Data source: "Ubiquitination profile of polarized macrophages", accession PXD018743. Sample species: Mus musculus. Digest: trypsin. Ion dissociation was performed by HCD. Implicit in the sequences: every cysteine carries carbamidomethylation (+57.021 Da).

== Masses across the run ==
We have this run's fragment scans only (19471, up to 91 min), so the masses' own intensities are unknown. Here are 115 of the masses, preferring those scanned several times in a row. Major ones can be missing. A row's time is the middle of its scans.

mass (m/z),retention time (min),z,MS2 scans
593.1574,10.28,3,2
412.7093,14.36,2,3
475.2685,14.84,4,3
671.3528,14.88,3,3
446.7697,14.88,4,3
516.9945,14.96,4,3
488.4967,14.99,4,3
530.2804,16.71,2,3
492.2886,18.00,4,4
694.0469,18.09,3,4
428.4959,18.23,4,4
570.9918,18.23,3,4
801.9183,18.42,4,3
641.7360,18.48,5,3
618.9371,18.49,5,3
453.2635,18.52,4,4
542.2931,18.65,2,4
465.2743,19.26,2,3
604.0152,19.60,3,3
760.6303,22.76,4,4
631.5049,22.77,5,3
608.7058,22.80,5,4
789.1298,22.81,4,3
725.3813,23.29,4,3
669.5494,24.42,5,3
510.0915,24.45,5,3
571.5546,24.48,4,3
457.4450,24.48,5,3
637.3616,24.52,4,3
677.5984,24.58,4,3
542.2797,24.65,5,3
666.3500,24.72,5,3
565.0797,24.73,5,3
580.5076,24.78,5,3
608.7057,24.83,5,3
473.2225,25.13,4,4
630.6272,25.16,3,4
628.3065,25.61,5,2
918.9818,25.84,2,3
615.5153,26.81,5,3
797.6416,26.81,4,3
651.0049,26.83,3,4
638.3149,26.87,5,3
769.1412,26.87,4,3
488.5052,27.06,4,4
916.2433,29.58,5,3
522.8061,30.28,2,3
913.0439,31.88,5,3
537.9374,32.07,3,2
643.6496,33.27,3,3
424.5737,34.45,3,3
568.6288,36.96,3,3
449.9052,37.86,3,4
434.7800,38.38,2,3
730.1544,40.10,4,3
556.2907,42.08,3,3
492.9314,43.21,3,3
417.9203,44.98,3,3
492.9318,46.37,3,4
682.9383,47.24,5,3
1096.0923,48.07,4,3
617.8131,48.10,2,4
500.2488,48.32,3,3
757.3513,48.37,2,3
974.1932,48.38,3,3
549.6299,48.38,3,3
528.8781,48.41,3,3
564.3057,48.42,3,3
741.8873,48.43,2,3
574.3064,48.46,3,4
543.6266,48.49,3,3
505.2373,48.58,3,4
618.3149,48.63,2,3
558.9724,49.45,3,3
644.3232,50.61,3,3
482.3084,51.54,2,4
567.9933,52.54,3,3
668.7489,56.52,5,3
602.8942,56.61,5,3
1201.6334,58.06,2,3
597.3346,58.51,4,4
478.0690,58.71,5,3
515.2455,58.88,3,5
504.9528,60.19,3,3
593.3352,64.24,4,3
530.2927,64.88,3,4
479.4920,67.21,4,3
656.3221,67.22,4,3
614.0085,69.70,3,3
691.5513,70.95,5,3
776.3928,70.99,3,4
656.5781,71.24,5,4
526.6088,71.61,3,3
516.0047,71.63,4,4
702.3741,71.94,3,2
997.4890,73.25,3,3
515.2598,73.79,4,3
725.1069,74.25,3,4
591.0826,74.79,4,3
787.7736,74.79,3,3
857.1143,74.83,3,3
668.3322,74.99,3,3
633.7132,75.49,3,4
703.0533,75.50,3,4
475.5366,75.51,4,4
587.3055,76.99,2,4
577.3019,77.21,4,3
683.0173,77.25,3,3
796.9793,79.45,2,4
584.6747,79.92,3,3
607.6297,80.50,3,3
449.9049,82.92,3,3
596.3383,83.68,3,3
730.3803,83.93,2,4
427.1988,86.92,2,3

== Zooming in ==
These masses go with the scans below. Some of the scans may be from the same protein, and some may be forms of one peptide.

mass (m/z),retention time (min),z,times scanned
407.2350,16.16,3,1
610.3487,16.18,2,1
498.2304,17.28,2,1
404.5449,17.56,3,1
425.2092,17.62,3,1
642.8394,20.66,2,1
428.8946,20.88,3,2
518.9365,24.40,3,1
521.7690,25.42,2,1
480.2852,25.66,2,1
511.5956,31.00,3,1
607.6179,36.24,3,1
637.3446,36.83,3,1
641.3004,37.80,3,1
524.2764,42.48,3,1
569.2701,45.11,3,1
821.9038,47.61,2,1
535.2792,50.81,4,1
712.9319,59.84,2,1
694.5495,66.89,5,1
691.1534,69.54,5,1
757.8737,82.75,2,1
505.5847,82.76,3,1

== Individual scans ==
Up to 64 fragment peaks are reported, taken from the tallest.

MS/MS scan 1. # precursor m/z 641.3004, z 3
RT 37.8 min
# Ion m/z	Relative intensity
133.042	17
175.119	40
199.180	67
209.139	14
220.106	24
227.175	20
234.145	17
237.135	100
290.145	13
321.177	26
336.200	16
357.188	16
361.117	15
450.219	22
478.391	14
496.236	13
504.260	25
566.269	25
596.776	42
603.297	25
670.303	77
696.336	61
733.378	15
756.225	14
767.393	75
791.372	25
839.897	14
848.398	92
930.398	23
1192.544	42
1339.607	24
Explained peaks: 237.135 b2; 767.393 y7; 321.177 y3; 450.219 y4; 133.042 Imm-C(cam); 234.145 y2; 336.200 b3; 361.117 internal-CAE; 209.139 a2; 496.236 b4
Assignment: VHVCAECGK(+114.04)AFVESSK
Estimated confidence: 0.90
From: Transcriptional repressor protein YY1 (Yy1, Q00899) (or a close relative)

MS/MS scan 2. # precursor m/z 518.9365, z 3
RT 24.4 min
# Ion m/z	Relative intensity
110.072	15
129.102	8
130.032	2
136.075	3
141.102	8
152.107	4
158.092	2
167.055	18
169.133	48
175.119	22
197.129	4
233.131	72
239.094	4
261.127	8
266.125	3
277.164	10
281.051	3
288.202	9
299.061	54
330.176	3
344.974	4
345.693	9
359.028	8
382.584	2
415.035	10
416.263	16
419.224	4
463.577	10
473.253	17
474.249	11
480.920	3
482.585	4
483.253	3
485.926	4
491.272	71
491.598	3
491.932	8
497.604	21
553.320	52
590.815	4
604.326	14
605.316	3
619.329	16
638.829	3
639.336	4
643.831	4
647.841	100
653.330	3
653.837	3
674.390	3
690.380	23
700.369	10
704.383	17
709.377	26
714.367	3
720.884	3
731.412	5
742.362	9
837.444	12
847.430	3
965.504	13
Explained peaks: 647.841 y9(2+); 233.131 a2; 553.320 y4; 690.380 y5; 175.119 y1; 497.604 prec-CH4SO(3+); 704.383 y10(2+); 416.263 y3; 110.072 Imm-H; 604.326 y8(2+); 965.504 y7; 837.444 y6; 277.164 y4(2+); 288.202 y2; 345.693 y5(2+); 261.127 b2; 419.224 y6(2+); 197.129 b2-CH4SO; 483.253 y7(2+); 330.176 internal-SK(+114.04); 266.125 internal-HQ; 158.092 y1-NH3
Assignment: M(+15.99)ISK(+114.04)QFHHQLR
Estimated confidence: 0.99
From: Eukaryotic translation initiation factor 3 subunit C (Eif3c, Q8R1B4)

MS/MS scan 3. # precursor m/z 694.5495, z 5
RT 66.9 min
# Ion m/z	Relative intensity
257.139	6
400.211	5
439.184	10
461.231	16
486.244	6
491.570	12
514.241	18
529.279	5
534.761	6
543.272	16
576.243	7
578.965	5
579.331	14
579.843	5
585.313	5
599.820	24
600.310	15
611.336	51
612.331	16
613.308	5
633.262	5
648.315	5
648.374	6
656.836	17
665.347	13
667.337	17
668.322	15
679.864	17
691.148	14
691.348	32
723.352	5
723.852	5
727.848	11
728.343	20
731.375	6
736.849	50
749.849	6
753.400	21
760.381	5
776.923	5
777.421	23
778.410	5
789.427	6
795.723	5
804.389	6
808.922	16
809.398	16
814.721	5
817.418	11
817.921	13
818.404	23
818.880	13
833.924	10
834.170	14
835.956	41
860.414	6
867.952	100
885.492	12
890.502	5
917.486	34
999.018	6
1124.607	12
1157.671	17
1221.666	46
Explained peaks: 867.952 y14(2+); 611.336 y10(2+); 736.849 b13(2+); 1221.666 y10; 835.956 y14-CH4SO(2+); 917.486 y15(2+); 691.348 prec-NH3(5+) M+1; 599.820 b11(2+); 777.421 y6; 753.400 y12(2+); 728.343 b13-NH3(2+); 514.241 internal-TQFH; 1157.671 y10-CH4SO; 656.836 b12(2+); 679.864 y11(2+); 543.272 b10(2+); 808.922 y13-NH3(2+); 691.148 prec-NH3(5+); 1124.607 y9; 885.492 y15-CH4SO(2+); 491.570 b13(3+); 727.848 b13-H2O(2+); 439.184 internal-PPEN(+0.98); 576.243 b5; 999.018 y16(2+); 860.414 b22(3+); 648.374 y5; 534.761 b10-NH3(2+); 633.262 b6; 890.502 y7; 648.315 b12-NH3(2+); 814.721 b21(3+); 578.965 y14(3+); 400.211 b11(3+)
Assignment: HPPEN(+0.98)GKPNILNCYVTQFHPPHIEIQM(+15.99)LK
Estimated confidence: 0.90
From: Beta-2-microglobulin (B2m, P01887)

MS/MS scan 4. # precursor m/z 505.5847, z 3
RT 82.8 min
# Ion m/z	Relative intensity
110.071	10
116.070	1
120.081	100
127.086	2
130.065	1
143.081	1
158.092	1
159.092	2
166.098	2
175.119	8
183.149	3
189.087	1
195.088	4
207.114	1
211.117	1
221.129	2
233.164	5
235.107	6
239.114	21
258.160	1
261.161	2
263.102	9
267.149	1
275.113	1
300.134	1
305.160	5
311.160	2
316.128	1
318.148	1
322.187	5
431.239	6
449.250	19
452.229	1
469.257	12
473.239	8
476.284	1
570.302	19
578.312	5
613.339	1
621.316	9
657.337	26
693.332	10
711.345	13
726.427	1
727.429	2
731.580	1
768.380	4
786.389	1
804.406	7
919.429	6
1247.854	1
Explained peaks: 120.081 Imm-F; 657.337 y5; 239.114 b2; 449.250 b4; 570.302 y4; 711.345 b6; 469.257 y3; 110.071 Imm-H; 693.332 b6-H2O; 263.102 internal-FD; 473.239 internal-PIFD; 175.119 y1; 804.406 y6; 235.107 internal-FS; 431.239 b4-H2O; 919.429 y7; 322.187 y2; 233.164 internal-IF-CO; 305.160 y2-NH3; 578.312 b5-H2O; 261.161 internal-IF; 211.117 a2; 207.114 internal-FS-CO; 158.092 y1-NH3; 452.229 y3-NH3; 786.389 y6-H2O; 189.087 internal-ST
Assignment: HTPIFDFSTFFR
Estimated confidence: 0.99
From: Interferon regulatory factor 7 (Irf7, P70434)

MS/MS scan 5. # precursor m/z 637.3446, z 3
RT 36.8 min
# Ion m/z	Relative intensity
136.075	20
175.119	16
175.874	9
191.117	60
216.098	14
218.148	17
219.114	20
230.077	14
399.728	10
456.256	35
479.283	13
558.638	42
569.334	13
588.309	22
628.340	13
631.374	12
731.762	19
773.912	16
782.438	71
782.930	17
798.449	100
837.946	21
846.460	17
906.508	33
Explained peaks: 782.438 y13(2+); 191.117 a2; 456.256 y4; 906.508 y8; 837.946 b14-H2O(2+); 219.114 b2; 218.148 y2; 846.460 y14(2+); 773.912 y13-NH3(2+); 216.098 internal-QS; 569.334 y5; 631.374 y10(2+)
Assignment: FAQSTNLK(+114.04)SHILTHAK
Estimated confidence: 0.90
From: Transcriptional repressor protein YY1 (Yy1, Q00899)

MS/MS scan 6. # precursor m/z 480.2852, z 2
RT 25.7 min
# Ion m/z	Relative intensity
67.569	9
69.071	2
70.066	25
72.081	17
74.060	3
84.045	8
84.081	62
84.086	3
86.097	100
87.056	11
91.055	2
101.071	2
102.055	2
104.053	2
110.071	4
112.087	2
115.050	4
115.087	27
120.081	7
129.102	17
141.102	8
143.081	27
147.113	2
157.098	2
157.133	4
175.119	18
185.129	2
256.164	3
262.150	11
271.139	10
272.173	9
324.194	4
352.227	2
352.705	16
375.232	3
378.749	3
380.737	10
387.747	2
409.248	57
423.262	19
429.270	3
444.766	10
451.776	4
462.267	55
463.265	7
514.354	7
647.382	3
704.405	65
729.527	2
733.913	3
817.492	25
Explained peaks: 86.097 Imm-L/I; 704.405 y5; 409.248 y6(2+); 462.267 y4; 143.081 b2; 115.087 a2; 817.492 y6; 175.119 y1; 352.705 y5(2+); 262.150 y2; 444.766 y7(2+); 157.133 internal-AI-CO; 375.232 y3; 256.164 b3; 185.129 internal-AI; 112.087 Imm-R-NH3
Assignment: AAIK(+114.04)SLSR
Estimated confidence: 0.99
From: 26S proteasome non-ATPase regulatory subunit 5 (Psmd5, Q8BJY1)

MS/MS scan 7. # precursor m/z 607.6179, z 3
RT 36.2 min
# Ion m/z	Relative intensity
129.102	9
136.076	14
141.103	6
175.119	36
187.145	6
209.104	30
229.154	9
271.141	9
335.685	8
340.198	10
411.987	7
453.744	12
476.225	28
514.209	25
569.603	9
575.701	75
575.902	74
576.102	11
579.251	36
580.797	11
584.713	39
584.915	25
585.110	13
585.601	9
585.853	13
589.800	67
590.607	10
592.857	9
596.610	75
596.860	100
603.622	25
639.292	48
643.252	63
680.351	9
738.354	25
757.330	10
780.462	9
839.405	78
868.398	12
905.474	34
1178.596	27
Explained peaks: 839.405 y6; 589.800 y8(2+); 643.252 b6; 639.292 y4; 175.119 y1; 579.251 b6-CH4SO; 209.104 b2; 476.225 y3; 1178.596 y8; 514.209 b5; 738.354 y5; 136.076 Imm-Y; 580.797 y8-H2O(2+); 340.198 internal-PK(+114.04)
Assignment: HASM(+15.99)AEPK(+114.04)TVYWDR
Estimated confidence: 0.99
From: Beta-2-microglobulin (B2m, P01887)

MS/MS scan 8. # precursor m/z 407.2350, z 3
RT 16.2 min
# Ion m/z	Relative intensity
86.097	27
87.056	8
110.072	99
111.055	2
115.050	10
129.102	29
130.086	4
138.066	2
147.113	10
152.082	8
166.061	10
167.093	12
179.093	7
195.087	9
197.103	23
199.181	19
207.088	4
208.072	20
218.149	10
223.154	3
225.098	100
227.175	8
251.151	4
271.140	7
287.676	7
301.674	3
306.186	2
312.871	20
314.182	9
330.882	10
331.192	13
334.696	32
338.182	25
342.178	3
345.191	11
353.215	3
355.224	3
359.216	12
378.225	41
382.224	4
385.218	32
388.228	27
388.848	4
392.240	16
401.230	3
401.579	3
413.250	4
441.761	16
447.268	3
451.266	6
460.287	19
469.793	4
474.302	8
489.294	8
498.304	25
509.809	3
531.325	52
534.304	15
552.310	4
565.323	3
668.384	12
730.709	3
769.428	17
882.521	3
Explained peaks: 225.098 b2; 110.072 Imm-H; 531.325 y4; 378.225 y9(3+); 385.218 y6(2+); 334.696 y5(2+); 129.102 y1-H2O; 86.097 Imm-L/I; 498.304 y8(2+); 338.182 b3; 197.103 a2; 460.287 y3; 199.181 internal-IL-CO; 769.428 y6; 441.761 y7(2+); 534.304 b5-H2O; 668.384 y5; 345.191 b6(2+); 147.113 y1; 218.149 y2; 314.182 internal-AK(+114.04); 227.175 internal-IL; 489.294 y8-H2O(2+); 451.266 b4; 130.086 y1-NH3; 552.310 b5; 207.088 b2-H2O; 251.151 internal-HI; 401.230 prec-H2O(3+); 223.154 internal-HI-CO; 882.521 y7
Assignment: SHILTHAK(+114.04)AK
Estimated confidence: 0.99
From: Transcriptional repressor protein YY1 (Yy1, Q00899)

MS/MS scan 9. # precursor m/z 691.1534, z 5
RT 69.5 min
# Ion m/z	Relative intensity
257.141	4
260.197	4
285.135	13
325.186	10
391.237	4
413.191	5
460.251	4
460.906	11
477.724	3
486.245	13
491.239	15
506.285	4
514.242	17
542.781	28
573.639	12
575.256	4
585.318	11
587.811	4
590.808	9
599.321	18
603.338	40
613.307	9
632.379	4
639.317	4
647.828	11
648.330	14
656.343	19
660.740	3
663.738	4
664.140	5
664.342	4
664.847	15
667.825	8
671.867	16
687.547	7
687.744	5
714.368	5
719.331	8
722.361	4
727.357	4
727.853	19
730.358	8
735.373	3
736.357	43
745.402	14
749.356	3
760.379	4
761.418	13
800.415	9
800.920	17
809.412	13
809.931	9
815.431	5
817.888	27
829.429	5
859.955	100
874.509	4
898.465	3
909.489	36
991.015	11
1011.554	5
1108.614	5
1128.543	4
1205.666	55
Explained peaks: 859.955 y14(2+); 1205.666 y10; 736.357 b13(2+); 603.338 y10(2+); 909.489 y15(2+); 542.781 b10(2+); 817.888 b14(2+); 656.343 b12(2+); 599.321 b11(2+); 800.920 y13-NH3(2+); 514.242 internal-TQFH; 671.867 y11(2+); 491.239 b13(3+); 745.402 y12(2+); 648.330 b12-NH3(2+) M+1; 761.418 y6; 285.135 internal-FH; 573.639 y14(3+); 647.828 b12-NH3(2+); 991.015 y16(2+); 325.186 internal-PNI; 590.808 b11-NH3(2+); 687.547 prec-H2O(5+); 687.744 prec-NH3(5+); 1108.614 y9; 1011.554 y8; 413.191 internal-QFH; 874.509 y7; 663.738 y28(5+); 727.357 b13-H2O(2+); 506.285 y8(2+); 260.197 y2; 760.379 b7; 257.141 internal-FH-CO; 632.379 y5; 575.256 b5; 391.237 y3; 477.724 b9-NH3(2+)
Assignment: HPPENGKPNILNCYVTQFHPPHIEIQMLK
Estimated confidence: 0.99
From: Beta-2-microglobulin (B2m, P01887)

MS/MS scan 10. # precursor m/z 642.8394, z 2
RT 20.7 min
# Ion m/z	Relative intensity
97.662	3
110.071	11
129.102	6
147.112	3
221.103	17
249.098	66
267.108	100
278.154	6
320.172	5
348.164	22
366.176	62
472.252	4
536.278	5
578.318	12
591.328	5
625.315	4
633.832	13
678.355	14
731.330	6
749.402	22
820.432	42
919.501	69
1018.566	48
Explained peaks: 267.108 b2; 919.501 y8; 249.098 b2-H2O; 366.176 b3; 1018.566 y9; 820.432 y7; 749.402 y6; 348.164 b3-H2O; 678.355 y5; 633.832 prec-H2O(2+); 578.318 y10(2+); 110.071 Imm-H; 278.154 y2; 129.102 y1-H2O; 536.278 b5; 591.328 y4; 472.252 internal-AASK(+114.04); 147.112 y1
Assignment: EHVVAASK(+114.04)AMK
Estimated confidence: 0.98
From: Eukaryotic translation initiation factor 3 subunit C (Eif3c, Q8R1B4)

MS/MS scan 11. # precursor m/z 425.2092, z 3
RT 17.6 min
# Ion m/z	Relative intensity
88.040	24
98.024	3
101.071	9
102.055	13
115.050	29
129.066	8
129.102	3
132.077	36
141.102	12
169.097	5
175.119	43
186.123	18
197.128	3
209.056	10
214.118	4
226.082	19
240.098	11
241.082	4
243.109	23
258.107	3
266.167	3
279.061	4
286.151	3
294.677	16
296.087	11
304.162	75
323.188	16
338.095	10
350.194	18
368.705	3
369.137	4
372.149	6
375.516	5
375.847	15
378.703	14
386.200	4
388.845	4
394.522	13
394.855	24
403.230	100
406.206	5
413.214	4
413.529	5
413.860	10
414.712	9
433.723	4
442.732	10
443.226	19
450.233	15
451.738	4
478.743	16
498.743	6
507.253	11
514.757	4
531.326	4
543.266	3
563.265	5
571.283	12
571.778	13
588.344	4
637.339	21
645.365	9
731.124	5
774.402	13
Explained peaks: 403.230 y3; 304.162 y2; 175.119 y1; 243.109 b2; 226.082 b2-NH3; 443.226 y6-NH3(2+); 323.188 y4(2+); 378.703 y5-H2O(2+); 571.778 y8-NH3(2+); 102.055 Imm-E; 571.283 y8-H2O(2+); 507.253 y7-H2O(2+); 240.098 internal-QE-H2O; 442.732 y6-H2O(2+); 645.365 y4; 101.071 Imm-Q; 372.149 b3; 386.200 y3-NH3; 451.738 y6(2+); 258.107 internal-QE; 286.151 y2-H2O
Assignment: NQEQEK(+114.04)VER
Estimated confidence: 0.99
From: Eukaryotic translation initiation factor 3 subunit C (Eif3c, Q8R1B4)

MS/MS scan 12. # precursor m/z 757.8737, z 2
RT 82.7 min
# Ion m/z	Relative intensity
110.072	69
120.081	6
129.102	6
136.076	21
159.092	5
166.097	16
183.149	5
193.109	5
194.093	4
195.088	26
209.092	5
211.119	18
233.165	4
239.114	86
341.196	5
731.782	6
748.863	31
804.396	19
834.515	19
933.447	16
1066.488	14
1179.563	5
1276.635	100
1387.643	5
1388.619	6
Explained peaks: 1276.635 y10; 239.114 b2; 110.072 Imm-H; 748.863 prec-H2O(2+); 804.396 y6; 211.119 a2; 1066.488 y8; 120.081 Imm-F; 1179.563 y9
Assignment: HTPIFDFSTFFR
Estimated confidence: 0.90
From: Interferon regulatory factor 7 (Irf7, P70434)

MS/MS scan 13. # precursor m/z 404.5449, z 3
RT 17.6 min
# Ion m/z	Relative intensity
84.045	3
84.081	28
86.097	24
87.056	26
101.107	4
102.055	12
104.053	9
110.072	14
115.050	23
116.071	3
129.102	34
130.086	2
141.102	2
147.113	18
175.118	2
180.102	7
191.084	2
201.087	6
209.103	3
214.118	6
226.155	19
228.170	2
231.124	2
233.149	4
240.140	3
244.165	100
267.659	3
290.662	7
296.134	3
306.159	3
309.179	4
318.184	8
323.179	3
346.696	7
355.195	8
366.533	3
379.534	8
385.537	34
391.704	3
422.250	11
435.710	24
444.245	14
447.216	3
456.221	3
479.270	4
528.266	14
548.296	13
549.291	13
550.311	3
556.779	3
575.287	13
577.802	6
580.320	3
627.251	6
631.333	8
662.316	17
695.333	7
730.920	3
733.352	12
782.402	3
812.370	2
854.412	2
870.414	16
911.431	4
Explained peaks: 244.165 y2; 129.102 y1-H2O; 84.081 Imm-K-NH3; 435.710 y8(2+); 226.155 y2-H2O; 147.113 y1; 662.316 y6; 870.414 y8; 110.072 Imm-H; 444.245 y4; 575.287 y5; 102.055 Imm-E; 733.352 y7; 104.053 Imm-M; 355.195 y3-H2O; 479.270 b3; 101.107 Imm-K; 556.779 y9(2+); 84.045 Imm-E-H2O; 240.140 b3(2+); 296.134 internal-HAS; 550.311 b4; 130.086 y1-NH3
Assignment: VK(+114.04)HASMAEPK
Estimated confidence: 0.99
From: Beta-2-microglobulin (B2m, P01887)

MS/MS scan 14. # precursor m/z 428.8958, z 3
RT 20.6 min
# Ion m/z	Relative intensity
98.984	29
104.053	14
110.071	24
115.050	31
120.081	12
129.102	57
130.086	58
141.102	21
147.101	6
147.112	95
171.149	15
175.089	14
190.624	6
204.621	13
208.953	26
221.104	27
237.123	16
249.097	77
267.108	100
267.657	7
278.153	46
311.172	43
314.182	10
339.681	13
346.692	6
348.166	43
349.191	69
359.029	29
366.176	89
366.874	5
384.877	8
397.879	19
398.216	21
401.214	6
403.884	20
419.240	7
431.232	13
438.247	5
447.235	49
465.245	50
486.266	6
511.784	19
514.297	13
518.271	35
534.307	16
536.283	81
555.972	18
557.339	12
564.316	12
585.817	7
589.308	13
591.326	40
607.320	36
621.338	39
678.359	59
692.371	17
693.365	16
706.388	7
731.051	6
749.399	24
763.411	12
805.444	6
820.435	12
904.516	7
The same neutral mass as scan 10, at another charge and at about the same time. Shared peaks include scan 10's b3, b5, y1, y2, y4, y5, y6 and y7.
Explained peaks: 267.108 b2; 147.112 y1; 366.176 b3; 536.283 b5; 249.097 b2-H2O; 349.191 y3; 678.359 y5; 130.086 y1-NH3; 129.102 y1-H2O; 465.245 b4; 447.235 b4-H2O; 278.153 y2; 348.166 b3-H2O; 591.326 y4; 607.320 b6; 518.271 b5-H2O; 110.071 Imm-H; 749.399 y6; 104.053 Imm-M; 339.681 y5(2+); 589.308 b6-H2O; 820.435 y7; 314.182 internal-K(+114.04)A; 401.214 internal-ASK(+114.04)
Assignment: EHVVAASK(+114.04)AMK
Estimated confidence: 0.99
From: Eukaryotic translation initiation factor 3 subunit C (Eif3c, Q8R1B4)

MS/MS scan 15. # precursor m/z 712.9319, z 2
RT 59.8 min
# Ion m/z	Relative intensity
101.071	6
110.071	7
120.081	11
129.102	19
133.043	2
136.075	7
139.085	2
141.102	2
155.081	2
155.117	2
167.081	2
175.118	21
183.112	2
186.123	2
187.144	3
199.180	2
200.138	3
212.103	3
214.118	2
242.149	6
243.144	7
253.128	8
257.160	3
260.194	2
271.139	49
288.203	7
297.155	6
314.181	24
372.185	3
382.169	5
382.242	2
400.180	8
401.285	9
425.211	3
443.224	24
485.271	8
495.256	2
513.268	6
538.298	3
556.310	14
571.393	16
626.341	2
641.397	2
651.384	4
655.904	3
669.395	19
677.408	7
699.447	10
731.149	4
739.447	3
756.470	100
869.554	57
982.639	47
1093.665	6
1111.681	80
Explained peaks: 756.470 y7; 1111.681 y10; 869.554 y8; 982.639 y9; 443.224 b3; 314.181 b2; 175.118 y1; 669.395 b5; 571.393 y5; 556.310 b4; 699.447 y6; 401.285 y3; 485.271 internal-K(+114.04)EL; 677.408 y11(2+); 288.203 y2; 297.155 b2-NH3; 1093.665 y10-H2O; 101.071 Imm-Q; 651.384 b5-H2O; 739.447 y7-NH3; 372.185 internal-K(+114.04)E; 538.298 b4-H2O; 425.211 b3-H2O; 641.397 a5
Assignment: AK(+114.04)ELLGQGLLLR
Estimated confidence: 0.99
From: Eukaryotic translation initiation factor 3 subunit C (Eif3c, Q8R1B4)

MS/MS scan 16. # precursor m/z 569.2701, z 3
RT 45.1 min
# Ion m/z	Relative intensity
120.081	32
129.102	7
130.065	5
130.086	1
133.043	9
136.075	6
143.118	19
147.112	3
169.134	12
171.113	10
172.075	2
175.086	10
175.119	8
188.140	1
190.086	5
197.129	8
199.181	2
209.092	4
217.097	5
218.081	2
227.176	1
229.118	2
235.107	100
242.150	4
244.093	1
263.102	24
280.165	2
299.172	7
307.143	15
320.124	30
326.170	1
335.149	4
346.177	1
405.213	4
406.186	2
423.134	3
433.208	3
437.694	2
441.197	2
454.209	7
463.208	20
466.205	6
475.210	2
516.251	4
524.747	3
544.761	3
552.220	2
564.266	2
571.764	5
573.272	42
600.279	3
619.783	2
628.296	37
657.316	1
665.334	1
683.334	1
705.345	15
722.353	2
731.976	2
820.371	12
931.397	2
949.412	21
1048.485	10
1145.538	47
Explained peaks: 235.107 a2; 1145.538 y9; 573.272 y9(2+); 628.296 y10-H2O(2+); 120.081 Imm-F; 320.124 b3; 263.102 b2; 949.412 y7; 463.208 y4; 143.118 internal-GI-CO; 705.345 y5; 169.134 internal-PV-CO; 820.371 y6; 1048.485 y8; 171.113 internal-GI; 133.043 Imm-C(cam); 175.119 y1; 197.129 internal-PV; 299.172 internal-GIQ; 466.205 y7-H2O(2+); 335.149 y2; 242.150 internal-IQ; 405.213 a4; 433.208 b4; 524.747 y8(2+); 406.186 y3; 931.397 y7-H2O; 564.266 y9-H2O(2+); 229.118 internal-VE; 441.197 internal-PVED; 722.353 y12(2+); 475.210 y7(2+); 326.170 internal-PVE; 683.334 internal-PVEDK(+114.04)
Assignment: DFGIQPVEDK(+114.04)GACR
Estimated confidence: 0.99
From: Ataxin-7-like protein 3B (Atxn7l3b, Q3UD01)

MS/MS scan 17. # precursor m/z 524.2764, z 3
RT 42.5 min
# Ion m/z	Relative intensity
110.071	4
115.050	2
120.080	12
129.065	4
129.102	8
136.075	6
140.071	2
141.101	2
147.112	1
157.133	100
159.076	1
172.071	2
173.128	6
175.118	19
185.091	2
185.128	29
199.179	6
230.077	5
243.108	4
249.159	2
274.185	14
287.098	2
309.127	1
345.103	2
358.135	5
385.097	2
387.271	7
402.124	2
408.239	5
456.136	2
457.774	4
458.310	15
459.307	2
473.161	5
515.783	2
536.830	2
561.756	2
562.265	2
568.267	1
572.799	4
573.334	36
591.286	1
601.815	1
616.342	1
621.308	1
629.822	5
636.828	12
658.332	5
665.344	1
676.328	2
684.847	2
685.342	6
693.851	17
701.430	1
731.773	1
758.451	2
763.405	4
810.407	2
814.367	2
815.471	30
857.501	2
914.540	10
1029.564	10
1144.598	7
Explained peaks: 157.133 a2; 573.334 y5; 815.471 y6; 185.128 b2; 175.118 y1; 693.851 y12(2+); 458.310 y4; 274.185 y2; 914.540 y7; 1029.564 y8; 387.271 y3; 1144.598 y9; 685.342 y12-NH3(2+); 358.135 internal-AGND; 230.077 internal-ND; 658.332 y11(2+); 408.239 y6(2+); 629.822 y10(2+); 243.108 internal-AGN; 572.799 y9(2+); 457.774 y7(2+); 129.065 internal-AG; 684.847 y12-H2O(2+); 172.071 internal-GN; 345.103 internal-NDD; 287.098 internal-GND; 402.124 internal-GNDD; 621.308 y10-NH3(2+)
Assignment: AIAGNDDVK(+114.04)DAIVR
Estimated confidence: 0.99
From: Armadillo repeat-containing protein 6 (Armc6, Q8BNU0)

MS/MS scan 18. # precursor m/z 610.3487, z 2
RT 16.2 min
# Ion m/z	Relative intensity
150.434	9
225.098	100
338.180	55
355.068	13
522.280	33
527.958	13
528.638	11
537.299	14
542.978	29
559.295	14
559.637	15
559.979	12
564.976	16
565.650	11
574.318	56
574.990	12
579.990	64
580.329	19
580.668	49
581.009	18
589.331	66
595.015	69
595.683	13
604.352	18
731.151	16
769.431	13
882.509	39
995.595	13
Same neutral mass as scan 8, in a different charge state and at about the same time. Recurring here: scan 8's b2, b3, y6 and y7.
Explained peaks: 225.098 b2; 338.180 b3; 882.509 y7; 522.280 internal-HAK(+114.04)A; 537.299 b9(2+); 995.595 y8; 769.431 y6
Assignment: SHILTHAK(+114.04)AK
Estimated confidence: 0.85
Could also be: another sequence or form - 0.15
From: Transcriptional repressor protein YY1 (Yy1, Q00899)

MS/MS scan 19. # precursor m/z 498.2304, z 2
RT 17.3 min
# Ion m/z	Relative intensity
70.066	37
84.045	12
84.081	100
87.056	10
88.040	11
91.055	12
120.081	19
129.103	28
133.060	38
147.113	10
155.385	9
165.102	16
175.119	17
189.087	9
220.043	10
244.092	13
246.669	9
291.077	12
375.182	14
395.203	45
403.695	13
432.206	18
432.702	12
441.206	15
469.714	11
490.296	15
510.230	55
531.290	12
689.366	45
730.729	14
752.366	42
Explained peaks: 510.230 y4; 395.203 y3; 752.366 y5; 432.206 y6-NH3(2+); 175.119 y1; 244.092 b2; 84.045 Imm-Q-NH3; 88.040 a1
Assignment: DQK(+114.04)DGYR
Estimated confidence: 0.85
Could also be: another sequence or form - 0.15
From: Eukaryotic translation initiation factor 3 subunit C (Eif3c, Q8R1B4)

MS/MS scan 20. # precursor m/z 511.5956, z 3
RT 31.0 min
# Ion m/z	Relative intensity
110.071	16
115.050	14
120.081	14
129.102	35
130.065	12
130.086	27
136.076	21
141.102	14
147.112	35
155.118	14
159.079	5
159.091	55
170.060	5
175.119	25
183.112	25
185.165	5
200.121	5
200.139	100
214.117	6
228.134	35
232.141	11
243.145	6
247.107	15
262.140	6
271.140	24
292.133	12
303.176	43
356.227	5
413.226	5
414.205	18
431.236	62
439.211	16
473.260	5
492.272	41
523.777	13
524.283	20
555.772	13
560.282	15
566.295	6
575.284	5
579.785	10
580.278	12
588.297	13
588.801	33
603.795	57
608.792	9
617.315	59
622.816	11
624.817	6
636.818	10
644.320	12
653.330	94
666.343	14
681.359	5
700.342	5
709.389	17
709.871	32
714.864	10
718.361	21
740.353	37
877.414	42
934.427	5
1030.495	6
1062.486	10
Explained peaks: 200.139 a2; 653.330 y5; 603.795 y9(2+); 877.414 y7; 740.353 y6; 228.134 b2; 709.871 y11(2+); 175.119 y1; 524.283 y4; 110.071 Imm-H; 439.211 y7(2+); 560.282 y8(2+); 120.081 Imm-F; 644.320 y10-H2O(2+)
Assignment: NLVSK(+114.04)HSETFTR
Estimated confidence: 0.90
From: COP9 signalosome complex subunit 3 (Cops3, O88543)

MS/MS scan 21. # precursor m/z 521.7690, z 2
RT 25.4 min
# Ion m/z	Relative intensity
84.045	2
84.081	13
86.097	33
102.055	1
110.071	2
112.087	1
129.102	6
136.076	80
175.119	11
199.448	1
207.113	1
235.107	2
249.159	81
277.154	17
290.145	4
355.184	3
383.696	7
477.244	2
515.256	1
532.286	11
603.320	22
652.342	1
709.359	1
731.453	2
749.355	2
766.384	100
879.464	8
Explained peaks: 766.384 y5; 249.159 a2; 136.076 Imm-Y; 86.097 Imm-L/I; 603.320 y4; 277.154 b2; 175.119 y1; 532.286 y3; 879.464 y6; 383.696 y5(2+); 290.145 y2; 749.355 y5-NH3; 235.107 internal-YA; 477.244 internal-YAK(+114.04); 207.113 internal-YA-CO; 515.256 y3-NH3; 112.087 Imm-R-NH3
Assignment: YIYAK(+114.04)DR
Estimated confidence: 0.99
From: Eukaryotic translation initiation factor 3 subunit C (Eif3c, Q8R1B4)

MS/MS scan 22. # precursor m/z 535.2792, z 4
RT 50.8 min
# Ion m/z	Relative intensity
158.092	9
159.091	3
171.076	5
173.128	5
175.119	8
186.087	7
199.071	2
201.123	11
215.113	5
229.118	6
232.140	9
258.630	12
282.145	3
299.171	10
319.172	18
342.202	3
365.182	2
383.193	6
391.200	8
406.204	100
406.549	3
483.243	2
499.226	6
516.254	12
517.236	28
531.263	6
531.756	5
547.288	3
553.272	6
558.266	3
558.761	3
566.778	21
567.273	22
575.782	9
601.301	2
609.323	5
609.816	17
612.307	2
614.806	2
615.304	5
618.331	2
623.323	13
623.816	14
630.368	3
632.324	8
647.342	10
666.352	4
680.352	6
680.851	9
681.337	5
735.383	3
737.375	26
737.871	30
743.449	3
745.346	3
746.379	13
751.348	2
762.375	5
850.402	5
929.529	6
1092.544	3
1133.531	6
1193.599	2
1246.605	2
Explained peaks: 406.204 y4; 737.871 b13-NH3(2+); 517.236 y5-NH3; 737.375 b13-H2O(2+); 567.273 b10-NH3(2+); 566.778 b10-H2O(2+); 319.172 y3; 623.816 b11-NH3(2+); 623.323 b11-H2O(2+); 746.379 b13(2+); 258.630 y5-H2O(2+); 516.254 y5-H2O; 201.123 internal-LD-CO; 299.171 b3; 647.342 y6; 575.782 b10(2+); 158.092 a2; 680.851 b12-NH3(2+) M+1; 232.140 y2; 175.119 y1; 632.324 b11(2+); 186.087 b2; 531.263 b9-H2O(2+); 1133.531 b10-NH3; 383.193 b4-NH3; 680.352 b12-NH3(2+); 229.118 internal-LD; 215.113 y2-NH3; 531.756 b9-NH3(2+); 762.375 y7; 745.346 y7-NH3; 282.145 b3-NH3; 342.202 internal-LLD; 483.243 b8(2+); 1246.605 b11-NH3
Assignment: QGLTK(+114.04)DAHNALLDIQSSGR
Estimated confidence: 0.99
From: Eukaryotic translation initiation factor 3 subunit C (Eif3c, Q8R1B4)

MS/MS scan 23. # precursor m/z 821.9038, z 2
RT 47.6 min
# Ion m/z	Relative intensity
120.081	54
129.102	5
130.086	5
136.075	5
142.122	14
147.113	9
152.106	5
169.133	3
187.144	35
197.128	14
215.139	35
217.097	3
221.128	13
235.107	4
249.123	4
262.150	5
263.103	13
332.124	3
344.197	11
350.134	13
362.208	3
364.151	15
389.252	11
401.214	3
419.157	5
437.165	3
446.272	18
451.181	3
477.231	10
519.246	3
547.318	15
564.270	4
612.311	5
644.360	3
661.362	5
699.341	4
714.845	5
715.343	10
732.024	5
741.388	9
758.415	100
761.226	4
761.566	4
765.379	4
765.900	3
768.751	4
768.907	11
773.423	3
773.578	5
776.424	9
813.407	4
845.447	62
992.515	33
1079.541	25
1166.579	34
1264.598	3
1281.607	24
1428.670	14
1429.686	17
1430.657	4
Explained peaks: 758.415 y6; 845.447 y7; 120.081 Imm-F; 187.144 a2; 215.139 b2; 1166.579 y10; 992.515 y8; 1079.541 y9; 1281.607 y11; 446.272 y3; 364.151 internal-TFD; 547.318 y4; 1428.670 y12; 197.128 b2-H2O; 221.128 internal-TF-CO; 350.134 internal-FDS; 263.103 internal-FD; 344.197 b3-H2O; 389.252 y2; 477.231 b4; 741.388 y6-NH3; 147.113 y1; 714.845 y12(2+); 130.086 y1-NH3; 661.362 y5; 129.102 y1-H2O; 612.311 internal-PNTGK(+114.04); 564.270 b5; 249.123 internal-TF; 235.107 internal-SF; 332.124 internal-FDS-H2O; 401.214 internal-TGK(+114.04); 451.181 internal-TFDS; 362.208 b3; 437.165 internal-FDSS; 217.097 internal-SF-H2O
Assignment: LTFDSSFSPNTGK(+114.04)K
Estimated confidence: 0.99
From: Non-selective voltage-gated ion channel VDAC1 (Vdac1, Q60932)

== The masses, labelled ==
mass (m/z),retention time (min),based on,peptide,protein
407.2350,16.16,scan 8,SHILTHAK(+114.04)AK,Yy1
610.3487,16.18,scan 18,SHILTHAK(+114.04)AK,Yy1
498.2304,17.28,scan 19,DQK(+114.04)DGYR,Eif3c
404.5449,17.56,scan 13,VK(+114.04)HASMAEPK,B2m
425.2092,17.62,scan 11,NQEQEK(+114.04)VER,Eif3c
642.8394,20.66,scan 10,EHVVAASK(+114.04)AMK,Eif3c
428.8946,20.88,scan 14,EHVVAASK(+114.04)AMK,Eif3c
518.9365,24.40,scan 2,M(+15.99)ISK(+114.04)QFHHQLR,Eif3c
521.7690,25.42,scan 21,YIYAK(+114.04)DR,Eif3c
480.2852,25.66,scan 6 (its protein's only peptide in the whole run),AAIK(+114.04)SLSR,Psmd5 (rests on one peptide)
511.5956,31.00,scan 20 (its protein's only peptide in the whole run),NLVSK(+114.04)HSETFTR,Cops3 (rests on one peptide)
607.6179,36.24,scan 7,HASM(+15.99)AEPK(+114.04)TVYWDR,B2m
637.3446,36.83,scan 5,FAQSTNLK(+114.04)SHILTHAK,Yy1
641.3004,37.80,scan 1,VHVCAECGK(+114.04)AFVESSK,Yy1 (or a close relative)
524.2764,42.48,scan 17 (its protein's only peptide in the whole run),AIAGNDDVK(+114.04)DAIVR,Armc6 (rests on one peptide)
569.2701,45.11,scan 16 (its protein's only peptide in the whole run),DFGIQPVEDK(+114.04)GACR,Atxn7l3b (rests on one peptide)
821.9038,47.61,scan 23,LTFDSSFSPNTGK(+114.04)K,Vdac1
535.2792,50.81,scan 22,QGLTK(+114.04)DAHNALLDIQSSGR,Eif3c
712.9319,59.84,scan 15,AK(+114.04)ELLGQGLLLR,Eif3c
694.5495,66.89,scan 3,HPPEN(+0.98)GKPNILNCYVTQFHPPHIEIQM(+15.99)LK,B2m
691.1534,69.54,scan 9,HPPENGKPNILNCYVTQFHPPHIEIQMLK,B2m
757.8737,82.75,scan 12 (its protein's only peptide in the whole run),HTPIFDFSTFFR,Irf7 (rests on one peptide)
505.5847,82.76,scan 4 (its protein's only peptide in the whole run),HTPIFDFSTFFR,Irf7 (rests on one peptide)

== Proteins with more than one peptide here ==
- Scans 1, 5, 8 and 18: 3 peptides of Transcriptional repressor protein YY1 (Yy1, Q00899). These scans cover residues 324-339 and 394-411 of its 414 residues. 1 of the peptides could also come from a close relative.
- Scans 2, 10, 11, 14, 15, 19, 21 and 22: 7 peptides of Eukaryotic translation initiation factor 3 subunit C (Eif3c, Q8R1B4). These scans cover residues 552-558, 621-651, 657-665, 707-717, 733-743 and 885-891 of its 911 residues.
- Scans 3, 7, 9 and 13: 3 peptides of Beta-2-microglobulin (B2m, P01887). These scans cover residues 33-61 and 102-117 of its 119 residues.